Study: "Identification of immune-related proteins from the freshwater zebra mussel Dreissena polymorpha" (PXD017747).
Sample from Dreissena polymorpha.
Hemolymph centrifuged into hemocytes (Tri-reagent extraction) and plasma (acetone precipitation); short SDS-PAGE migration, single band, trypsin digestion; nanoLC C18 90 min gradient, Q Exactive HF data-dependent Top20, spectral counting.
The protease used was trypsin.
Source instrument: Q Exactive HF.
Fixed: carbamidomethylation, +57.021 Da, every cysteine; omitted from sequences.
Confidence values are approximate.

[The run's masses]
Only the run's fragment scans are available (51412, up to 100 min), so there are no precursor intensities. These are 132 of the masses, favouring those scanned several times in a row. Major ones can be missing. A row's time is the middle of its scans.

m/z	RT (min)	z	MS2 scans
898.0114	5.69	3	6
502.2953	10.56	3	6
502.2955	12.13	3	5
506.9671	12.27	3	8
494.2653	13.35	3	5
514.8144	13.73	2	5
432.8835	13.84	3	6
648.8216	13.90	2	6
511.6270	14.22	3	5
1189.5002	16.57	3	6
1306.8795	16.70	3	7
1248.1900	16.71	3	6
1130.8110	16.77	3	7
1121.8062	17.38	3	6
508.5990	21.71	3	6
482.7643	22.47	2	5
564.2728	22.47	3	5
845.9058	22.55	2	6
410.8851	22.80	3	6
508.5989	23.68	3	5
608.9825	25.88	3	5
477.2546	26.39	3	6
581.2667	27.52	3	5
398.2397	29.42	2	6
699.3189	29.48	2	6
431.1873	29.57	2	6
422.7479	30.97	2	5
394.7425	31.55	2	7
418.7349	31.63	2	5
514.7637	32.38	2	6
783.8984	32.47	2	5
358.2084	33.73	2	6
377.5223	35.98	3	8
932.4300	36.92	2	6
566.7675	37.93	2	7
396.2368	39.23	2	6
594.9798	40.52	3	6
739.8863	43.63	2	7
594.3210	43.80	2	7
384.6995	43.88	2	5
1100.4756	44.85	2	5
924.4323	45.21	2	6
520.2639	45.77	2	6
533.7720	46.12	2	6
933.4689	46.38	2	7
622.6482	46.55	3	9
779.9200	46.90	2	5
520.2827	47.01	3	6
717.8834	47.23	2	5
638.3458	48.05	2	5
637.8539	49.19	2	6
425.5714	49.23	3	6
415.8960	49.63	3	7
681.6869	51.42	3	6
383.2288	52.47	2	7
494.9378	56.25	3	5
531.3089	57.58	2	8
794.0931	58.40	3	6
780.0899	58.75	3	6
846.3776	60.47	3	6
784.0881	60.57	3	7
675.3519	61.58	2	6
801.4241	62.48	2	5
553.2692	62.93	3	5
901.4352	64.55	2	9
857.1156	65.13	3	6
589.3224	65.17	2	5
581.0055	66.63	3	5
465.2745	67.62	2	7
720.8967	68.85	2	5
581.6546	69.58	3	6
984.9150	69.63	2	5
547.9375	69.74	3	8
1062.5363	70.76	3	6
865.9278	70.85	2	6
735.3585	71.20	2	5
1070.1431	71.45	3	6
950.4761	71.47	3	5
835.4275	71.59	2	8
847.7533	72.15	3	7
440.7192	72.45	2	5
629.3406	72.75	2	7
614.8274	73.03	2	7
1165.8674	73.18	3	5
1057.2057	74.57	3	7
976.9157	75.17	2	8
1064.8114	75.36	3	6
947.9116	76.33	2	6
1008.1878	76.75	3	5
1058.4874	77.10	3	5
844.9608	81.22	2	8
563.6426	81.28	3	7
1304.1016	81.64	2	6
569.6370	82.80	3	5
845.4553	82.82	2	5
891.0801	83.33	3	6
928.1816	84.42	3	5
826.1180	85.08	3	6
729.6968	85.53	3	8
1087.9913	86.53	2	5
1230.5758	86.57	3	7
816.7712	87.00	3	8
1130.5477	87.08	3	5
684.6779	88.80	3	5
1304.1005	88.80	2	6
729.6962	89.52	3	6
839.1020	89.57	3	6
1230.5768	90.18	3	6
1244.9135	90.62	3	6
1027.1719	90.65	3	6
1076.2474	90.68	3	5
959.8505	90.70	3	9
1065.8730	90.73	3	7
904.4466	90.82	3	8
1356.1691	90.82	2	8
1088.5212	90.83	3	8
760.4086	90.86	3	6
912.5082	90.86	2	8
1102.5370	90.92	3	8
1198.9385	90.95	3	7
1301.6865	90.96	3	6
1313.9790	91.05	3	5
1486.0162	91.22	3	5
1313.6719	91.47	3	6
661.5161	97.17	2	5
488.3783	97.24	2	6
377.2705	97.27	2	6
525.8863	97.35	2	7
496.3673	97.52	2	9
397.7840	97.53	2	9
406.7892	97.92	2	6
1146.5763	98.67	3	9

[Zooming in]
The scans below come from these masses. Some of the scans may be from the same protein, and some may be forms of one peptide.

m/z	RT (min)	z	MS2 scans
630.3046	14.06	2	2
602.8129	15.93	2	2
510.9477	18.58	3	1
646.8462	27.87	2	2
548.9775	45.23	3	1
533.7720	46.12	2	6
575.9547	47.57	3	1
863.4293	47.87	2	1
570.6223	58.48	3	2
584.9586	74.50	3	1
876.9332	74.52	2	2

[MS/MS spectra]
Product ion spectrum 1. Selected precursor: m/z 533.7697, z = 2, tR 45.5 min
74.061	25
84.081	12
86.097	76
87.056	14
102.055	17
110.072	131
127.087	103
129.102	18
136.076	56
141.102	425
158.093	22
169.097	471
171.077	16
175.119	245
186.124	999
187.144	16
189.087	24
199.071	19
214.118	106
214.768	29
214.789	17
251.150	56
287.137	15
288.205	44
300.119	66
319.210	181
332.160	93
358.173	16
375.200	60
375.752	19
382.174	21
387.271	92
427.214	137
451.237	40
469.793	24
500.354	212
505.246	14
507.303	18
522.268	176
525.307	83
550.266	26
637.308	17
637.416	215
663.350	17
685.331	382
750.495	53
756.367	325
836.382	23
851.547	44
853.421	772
Fragment ions:
- y1 +R, 175.12
- y3 +AE, 375.20
- y4 +F, 522.27
- y5 +Y, 685.33
- y6 +A, 756.37
- y7 +P, 853.42
- y7²⁺, 427.21
- b2 +NV, 214.12
- y1-NH3, 158.09
- y2-NH3, 287.14
- y3-NH3, 358.17
- y4-NH3, 505.25
- a1, 87.06
- a2, 186.12
- internal PA-CO, 141.10
- internal PA, 169.10
- internal PAY, 332.16
- internal AYF, 382.17
- internal PAYFA, 550.27
- imm. E, 102.06
- imm. Y, 136.08
Assignment: NVPAYFAER
Posterior probability: 0.99
Source protein: Annexin (DPMN_055249, A0A9D4HQH4)

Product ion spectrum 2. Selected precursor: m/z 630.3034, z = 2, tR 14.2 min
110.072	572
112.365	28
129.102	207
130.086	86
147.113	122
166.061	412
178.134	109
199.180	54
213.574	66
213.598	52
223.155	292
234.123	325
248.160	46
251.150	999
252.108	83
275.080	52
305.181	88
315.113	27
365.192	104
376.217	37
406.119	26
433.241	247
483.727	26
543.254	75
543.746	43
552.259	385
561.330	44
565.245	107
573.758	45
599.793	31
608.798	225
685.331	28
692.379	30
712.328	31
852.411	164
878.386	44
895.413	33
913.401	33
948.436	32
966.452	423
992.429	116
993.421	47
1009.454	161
Fragment ions:
- y1 +K, 147.11
- y2 +T, 248.16
- y3 +G, 305.18
- y4 +A, 376.22
- y5 +G, 433.24
- y8 +CMK(carb), 895.41
- y9 +N, 1009.45
- y10²⁺ +H, 573.76
- b2 +LH, 251.15
- b3 +N, 365.19
- y1-H2O, 129.10
- y1-NH3, 130.09
- y8-NH3, 878.39
- y9-NH3, 992.43
- y10-NH3²⁺, 565.25
- a2, 223.16
- internal HN, 252.11
- internal NC, 275.08
- internal NCM, 406.12
- imm. H, 110.07
Assignment: LHNCMK(carb)GAGTK
Posterior probability: 0.75
Could also be: none of these (confidence 0.25)
Source protein: Annexin (DPMN_055249, A0A9D4HQH4), if the peptide is right

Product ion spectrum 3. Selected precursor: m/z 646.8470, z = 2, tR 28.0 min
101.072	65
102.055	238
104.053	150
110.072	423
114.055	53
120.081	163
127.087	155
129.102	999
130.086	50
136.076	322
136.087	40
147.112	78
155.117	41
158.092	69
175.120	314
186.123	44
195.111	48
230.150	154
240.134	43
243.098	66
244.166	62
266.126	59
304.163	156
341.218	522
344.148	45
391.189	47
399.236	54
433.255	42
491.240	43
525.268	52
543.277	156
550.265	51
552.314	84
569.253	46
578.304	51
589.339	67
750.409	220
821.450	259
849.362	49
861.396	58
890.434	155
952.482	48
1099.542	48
Fragment ions:
- y1 +K, 147.11
- y2 +P, 244.17
- y3 +P, 341.22
- y5 +PN, 552.31
- y7 +PT, 750.41
- y8 +A, 821.45
- b1 +(ac)-A, 114.06
- b2 +E, 243.10
- b3 +T, 344.15
- b5 +KA, 543.28
- b9, 952.48
- b10²⁺ +P, 525.27
- y1-H2O, 129.10
- y1-NH3, 130.09
- imm. E, 102.06
Assignment: (ac)-AETKAPTPNPPK
Posterior probability: 0.99
Source protein: Large ribosomal subunit protein eL33 (DPMN_140198, A0A9D4G7Q7)

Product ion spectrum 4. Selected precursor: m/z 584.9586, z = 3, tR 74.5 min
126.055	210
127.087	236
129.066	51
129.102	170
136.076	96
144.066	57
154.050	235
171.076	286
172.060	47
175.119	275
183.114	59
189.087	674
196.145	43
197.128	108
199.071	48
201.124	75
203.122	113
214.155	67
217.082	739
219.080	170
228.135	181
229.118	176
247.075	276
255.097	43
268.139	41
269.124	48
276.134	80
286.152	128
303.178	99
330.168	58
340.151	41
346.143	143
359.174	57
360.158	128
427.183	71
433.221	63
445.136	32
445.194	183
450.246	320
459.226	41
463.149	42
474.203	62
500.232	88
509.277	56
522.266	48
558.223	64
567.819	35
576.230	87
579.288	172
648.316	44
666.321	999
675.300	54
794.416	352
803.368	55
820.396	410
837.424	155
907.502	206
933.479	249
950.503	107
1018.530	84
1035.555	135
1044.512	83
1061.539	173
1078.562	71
Fragment ions:
- y1 +R, 175.12
- y2 +Q, 303.18
- y3 +F, 450.25
- y4 +E, 579.29
- y5 +S, 666.32
- y6 +K(carb), 837.42
- y7 +I, 950.50
- y8 +Q, 1078.56
- b2 +SE, 217.08
- b3 +I, 330.17
- b4 +D, 445.19
- b5 +M, 576.23
- b6 +V, 675.30
- b7 +Q, 803.37
- y2-NH3, 286.15
- y3-NH3, 433.22
- y5-H2O, 648.32
- y6-NH3, 820.40
- y7-NH3, 933.48
- y8-NH3, 1061.54
- b2-H2O, 199.07
- b4-H2O, 427.18
- b5-H2O, 558.22
- a2, 189.09
- internal ID-CO, 201.12
- internal DM-CO, 219.08
- internal VQ, 228.14
- internal ID, 229.12
- internal DM, 247.08
- internal FQ, 276.13
- internal DMV, 346.14
- internal MVQ, 359.17
- internal IDM, 360.16
- internal IDMV, 459.23
- internal DMVQ, 474.20
Assignment: SEIDMVQIK(carb)SEFQR
Posterior probability: 0.90
Source protein: Annexin (DPMN_055249, A0A9D4HQH4)

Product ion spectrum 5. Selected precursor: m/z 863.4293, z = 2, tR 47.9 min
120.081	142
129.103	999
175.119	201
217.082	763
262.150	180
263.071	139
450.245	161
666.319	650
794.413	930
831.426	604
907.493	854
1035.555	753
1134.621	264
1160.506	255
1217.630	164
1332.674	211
Compared with scan 4, the neutral mass is about 27.01 Da lighter. Shared peaks include that scan's b2, y1, y3 and y5.
Fragment ions:
- y1 +R, 175.12
- y3 +FQ, 450.25
- y5 +SE, 666.32
- y6 +K, 794.41
- y7 +I, 907.49
- y8 +Q, 1035.56
- y9 +V, 1134.62
- b2 +SE, 217.08
- precursor-CH4SO²⁺, 831.43
- internal DM(ox), 263.07
- imm. F, 120.08
Assignment: SEIDM(ox)VQIKSEFQR
Posterior probability: 0.99
Source protein: Annexin (DPMN_055249, A0A9D4HQH4)

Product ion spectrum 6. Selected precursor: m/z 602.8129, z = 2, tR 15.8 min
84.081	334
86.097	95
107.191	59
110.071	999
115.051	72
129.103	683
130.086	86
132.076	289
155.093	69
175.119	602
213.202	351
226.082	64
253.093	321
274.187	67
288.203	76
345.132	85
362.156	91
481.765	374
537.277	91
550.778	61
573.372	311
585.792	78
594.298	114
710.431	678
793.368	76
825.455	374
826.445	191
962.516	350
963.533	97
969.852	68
Fragment ions:
- y1 +R, 175.12
- y2 +L, 288.20
- y5 +TAL, 573.37
- y6 +H, 710.43
- y7 +D, 825.46
- y8 +H, 962.52
- y8²⁺, 481.77
- y9-NH3²⁺, 537.28
- b2-NH3, 226.08
- b3-H2O, 362.16
- precursor-NH3²⁺, 594.30
- internal HD, 253.09
- imm. L/I, 86.10
- imm. H, 110.07
Assignment: NQHDHTALLR
Posterior probability: 0.99
Source protein: Large ribosomal subunit protein eL33 (DPMN_140198, A0A9D4G7Q7)

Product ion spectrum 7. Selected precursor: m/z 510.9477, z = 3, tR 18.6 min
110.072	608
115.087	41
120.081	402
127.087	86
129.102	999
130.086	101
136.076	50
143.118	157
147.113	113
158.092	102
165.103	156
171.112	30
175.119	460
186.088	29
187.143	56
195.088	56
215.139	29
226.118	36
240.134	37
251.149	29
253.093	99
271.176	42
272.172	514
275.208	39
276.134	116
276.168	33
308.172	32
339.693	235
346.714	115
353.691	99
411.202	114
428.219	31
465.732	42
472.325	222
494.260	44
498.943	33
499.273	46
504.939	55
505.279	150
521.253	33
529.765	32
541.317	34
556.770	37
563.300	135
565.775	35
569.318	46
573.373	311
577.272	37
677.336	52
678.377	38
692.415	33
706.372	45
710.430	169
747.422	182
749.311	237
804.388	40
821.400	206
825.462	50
Relative to scan 6, this peptide measures about 326.21 Da heavier. Shared peaks include scan 6's y1, y5, y6 and y7.
Fragment ions:
- y1 +R, 175.12
- y4 +ALL, 472.33
- y5 +T, 573.37
- y6 +H, 710.43
- y7 +D, 825.46
- b2 +GL, 171.11
- b5 +RNQ, 569.32
- b6 +H, 706.37
- b6²⁺, 353.69
- b7 +D, 821.40
- b7²⁺, 411.20
- b10²⁺ +HTA, 565.78
- y1-NH3, 158.09
- y2-NH3, 271.18
- y6-H2O, 692.42
- y6-H2O²⁺, 346.71
- b7-NH3, 804.39
- b9-H2O²⁺, 521.25
- b10-H2O²⁺, 556.77
- a2, 143.12
- a5, 541.32
- a6, 678.38
- precursor-H2O³⁺, 504.94
- precursor-NH3³⁺, 505.28
- internal HD, 253.09
- imm. H, 110.07
Assignment: GLRNQHDHTALLR
Posterior probability: 0.99
Source protein: Large ribosomal subunit protein eL33 (DPMN_140198, A0A9D4G7Q7)

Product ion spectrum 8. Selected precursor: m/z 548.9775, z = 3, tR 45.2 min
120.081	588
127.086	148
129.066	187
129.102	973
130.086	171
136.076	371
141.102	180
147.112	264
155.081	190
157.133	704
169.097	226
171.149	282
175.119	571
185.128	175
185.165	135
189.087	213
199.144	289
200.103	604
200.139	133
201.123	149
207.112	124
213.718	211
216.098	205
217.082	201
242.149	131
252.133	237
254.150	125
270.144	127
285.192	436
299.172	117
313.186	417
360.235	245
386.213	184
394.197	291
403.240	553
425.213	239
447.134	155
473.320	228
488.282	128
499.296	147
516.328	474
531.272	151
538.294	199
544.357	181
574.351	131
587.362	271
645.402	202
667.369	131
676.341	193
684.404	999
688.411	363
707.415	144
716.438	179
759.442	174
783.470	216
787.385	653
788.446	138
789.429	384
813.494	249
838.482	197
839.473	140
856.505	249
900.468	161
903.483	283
Fragment ions:
- y1 +R, 175.12
- y3 +GK(carb), 403.24
- y4 +I, 516.33
- y5 +A, 587.36
- y6 +T, 688.41
- y7 +A, 759.44
- y8 +P, 856.51
- b2 +AK, 200.14
- b6, 676.34
- b7 +L, 789.43
- y3-NH3, 386.21
- y4-NH3, 499.30
- y8-H2O, 838.48
- y8-NH3, 839.47
- internal AIG, 242.15
- internal PAT-H2O, 252.13
- internal PAT, 270.14
- imm. F, 120.08
Assignment: AKFNTNLPATAIGK(carb)R
Posterior probability: 0.90
Source protein: Large ribosomal subunit protein eL33 (DPMN_140198, A0A9D4G7Q7)

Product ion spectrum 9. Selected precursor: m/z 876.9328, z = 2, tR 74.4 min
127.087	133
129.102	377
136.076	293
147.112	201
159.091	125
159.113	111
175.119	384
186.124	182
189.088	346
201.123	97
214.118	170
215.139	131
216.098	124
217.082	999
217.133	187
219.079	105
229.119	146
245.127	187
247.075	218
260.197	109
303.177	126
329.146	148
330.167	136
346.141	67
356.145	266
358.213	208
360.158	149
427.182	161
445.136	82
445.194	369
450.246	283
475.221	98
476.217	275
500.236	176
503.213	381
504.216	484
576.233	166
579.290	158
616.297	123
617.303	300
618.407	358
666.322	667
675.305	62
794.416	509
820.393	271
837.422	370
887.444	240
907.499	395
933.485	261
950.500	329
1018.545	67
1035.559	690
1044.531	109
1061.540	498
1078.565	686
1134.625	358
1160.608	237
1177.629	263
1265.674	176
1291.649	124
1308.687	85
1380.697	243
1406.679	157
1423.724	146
Same neutral mass as scan 4, at another charge and at about the same time. Recurring here: scan 4's y1, y2, y3, y4, y5, y6, y7 and y8.
Fragment ions:
- y1 +R, 175.12
- y2 +Q, 303.18
- y3 +F, 450.25
- y4 +E, 579.29
- y5 +S, 666.32
- y6 +K(carb), 837.42
- y7 +I, 950.50
- y8 +Q, 1078.57
- y9 +V, 1177.63
- y10 +M, 1308.69
- b2 +SE, 217.08
- b3 +I, 330.17
- b4 +D, 445.19
- b5 +M, 576.23
- b6 +V, 675.31
- y6-NH3, 820.39
- y7-NH3, 933.49
- y8-NH3, 1061.54
- y9-NH3, 1160.61
- y10-NH3, 1291.65
- y11-NH3, 1406.68
- b4-H2O, 427.18
- a2, 189.09
- internal ID-CO, 201.12
- internal DM-CO, 219.08
- internal ID, 229.12
- internal DM, 247.08
- internal DMV, 346.14
- internal IDM, 360.16
Assignment: SEIDMVQIK(carb)SEFQR
Posterior probability: 0.90
Source protein: Annexin (DPMN_055249, A0A9D4HQH4)

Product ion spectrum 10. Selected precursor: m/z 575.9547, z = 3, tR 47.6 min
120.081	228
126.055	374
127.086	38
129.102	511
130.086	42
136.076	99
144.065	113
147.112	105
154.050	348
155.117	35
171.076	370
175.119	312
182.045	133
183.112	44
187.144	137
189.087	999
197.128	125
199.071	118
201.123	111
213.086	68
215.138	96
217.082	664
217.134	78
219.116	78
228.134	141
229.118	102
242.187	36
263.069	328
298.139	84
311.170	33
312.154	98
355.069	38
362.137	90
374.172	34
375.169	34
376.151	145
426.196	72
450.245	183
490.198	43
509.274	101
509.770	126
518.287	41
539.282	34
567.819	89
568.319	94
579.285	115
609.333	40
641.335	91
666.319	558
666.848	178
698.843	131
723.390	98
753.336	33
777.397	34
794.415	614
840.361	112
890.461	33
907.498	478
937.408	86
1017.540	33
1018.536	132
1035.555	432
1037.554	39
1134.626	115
The same neutral mass as scan 5, in a different charge state and at about the same time. Recurring here: scan 5's b2, y1, y3, y5, y6, y7, y8 and y9.
Fragment ions:
- y1 +R, 175.12
- y3 +FQ, 450.25
- y4 +E, 579.29
- y5 +S, 666.32
- y6 +K, 794.42
- y7 +I, 907.50
- y8 +Q, 1035.56
- y8²⁺, 518.29
- y9 +V, 1134.63
- y9²⁺, 567.82
- y10²⁺ +M(ox), 641.34
- y11²⁺ +D, 698.84
- b2 +SE, 217.08
- y8-H2O, 1017.54
- y8-NH3, 1018.54
- y8-H2O²⁺, 509.27
- y8-NH3²⁺, 509.77
- y10-CH4SO²⁺, 609.33
- y11-CH4SO²⁺, 666.85
- b2-H2O, 199.07
- b3-H2O, 312.15
- a2, 189.09
- internal ID-CO, 201.12
- internal VQ, 228.13
- internal ID, 229.12
- internal IK, 242.19
- internal DM(ox), 263.07
- internal DM(ox)V, 362.14
- internal M(ox)VQ, 375.17
- internal IDM(ox), 376.15
- internal DM(ox)VQ, 490.20
- imm. F, 120.08
- y9²⁺+i, 568.32
Assignment: SEIDM(ox)VQIKSEFQR
Posterior probability: 0.99
Source protein: Annexin (DPMN_055249, A0A9D4HQH4)

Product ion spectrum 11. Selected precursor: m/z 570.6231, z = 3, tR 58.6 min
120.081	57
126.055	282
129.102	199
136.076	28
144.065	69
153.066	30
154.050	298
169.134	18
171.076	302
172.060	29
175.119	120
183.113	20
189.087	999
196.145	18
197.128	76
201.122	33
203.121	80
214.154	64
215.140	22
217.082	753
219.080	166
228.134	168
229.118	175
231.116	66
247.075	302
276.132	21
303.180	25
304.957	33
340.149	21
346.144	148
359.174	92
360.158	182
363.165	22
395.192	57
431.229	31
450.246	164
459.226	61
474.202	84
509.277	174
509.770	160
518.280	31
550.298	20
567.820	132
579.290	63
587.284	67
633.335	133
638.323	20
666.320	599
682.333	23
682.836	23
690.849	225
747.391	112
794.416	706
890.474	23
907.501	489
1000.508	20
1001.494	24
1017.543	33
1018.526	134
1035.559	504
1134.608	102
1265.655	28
Against scan 10, this peptide measures about 15.99 Da lighter. The peaks in common include scan 10's y3, y4, y5, y6, y7, y8, y8²⁺ and y9²⁺. Shifted by that mass, divided by the ion's charge: that scan's y10²⁺ to 633.34, y11²⁺ to 690.85.
Fragment ions:
- y1 +R, 175.12
- y2 +Q, 303.18
- y3 +F, 450.25
- y4 +E, 579.29
- y5 +S, 666.32
- y6 +K, 794.42
- y7 +I, 907.50
- y8 +Q, 1035.56
- y8²⁺, 518.28
- y9²⁺ +V, 567.82
- y10 +M, 1265.66
- y10²⁺, 633.34
- y11²⁺ +D, 690.85
- y12²⁺ +I, 747.39
- b2 +SE, 217.08
- y7-NH3, 890.47
- y8-H2O, 1017.54
- y8-NH3, 1018.53
- y8-H2O²⁺, 509.28
- y8-NH3²⁺, 509.77
- y11-NH3²⁺, 682.33
- a2, 189.09
- internal ID-CO, 201.12
- internal MV-CO, 203.12
- internal DM-CO, 219.08
- internal VQ, 228.13
- internal ID, 229.12
- internal MV, 231.12
- internal DM, 247.08
- internal FQ, 276.13
- internal DMV, 346.14
- internal MVQ, 359.17
- internal IDM, 360.16
- internal IDMV, 459.23
- internal DMVQ, 474.20
- imm. F, 120.08
- y11-NH3²⁺+i, 682.84
Assignment: SEIDMVQIKSEFQR
Posterior probability: 0.99
Source protein: Annexin (DPMN_055249, A0A9D4HQH4)

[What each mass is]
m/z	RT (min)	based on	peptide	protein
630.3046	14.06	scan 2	LHNCMK(carb)GAGTK (uncertain)	Annexin (A0A9D4HQH4), if the peptide is right
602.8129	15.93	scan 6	NQHDHTALLR	Large ribosomal subunit protein eL33 (A0A9D4G7Q7)
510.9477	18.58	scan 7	GLRNQHDHTALLR	Large ribosomal subunit protein eL33 (A0A9D4G7Q7)
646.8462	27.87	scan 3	(ac)-AETKAPTPNPPK	Large ribosomal subunit protein eL33 (A0A9D4G7Q7)
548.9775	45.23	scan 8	AKFNTNLPATAIGK(carb)R	Large ribosomal subunit protein eL33 (A0A9D4G7Q7)
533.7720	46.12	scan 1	NVPAYFAER	Annexin (A0A9D4HQH4)
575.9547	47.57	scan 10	SEIDM(ox)VQIKSEFQR	Annexin (A0A9D4HQH4)
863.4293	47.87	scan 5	SEIDM(ox)VQIKSEFQR	Annexin (A0A9D4HQH4)
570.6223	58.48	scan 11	SEIDMVQIKSEFQR	Annexin (A0A9D4HQH4)
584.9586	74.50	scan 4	SEIDMVQIK(carb)SEFQR	Annexin (A0A9D4HQH4)
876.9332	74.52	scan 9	SEIDMVQIK(carb)SEFQR	Annexin (A0A9D4HQH4)

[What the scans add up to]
- Scans 1, 4, 5, 9, 10 and 11: 2 peptides of Annexin (DPMN_055249, A0A9D4HQH4). These scans cover residues 246-254 and 277-290 of its 319 residues. Scan 2 may belong here too.
- Scans 3, 6, 7 and 8: 4 peptides of Large ribosomal subunit protein eL33 (DPMN_140198, A0A9D4G7Q7). These scans cover residues 2-13, 30-42 and 100-114 of its 124 residues.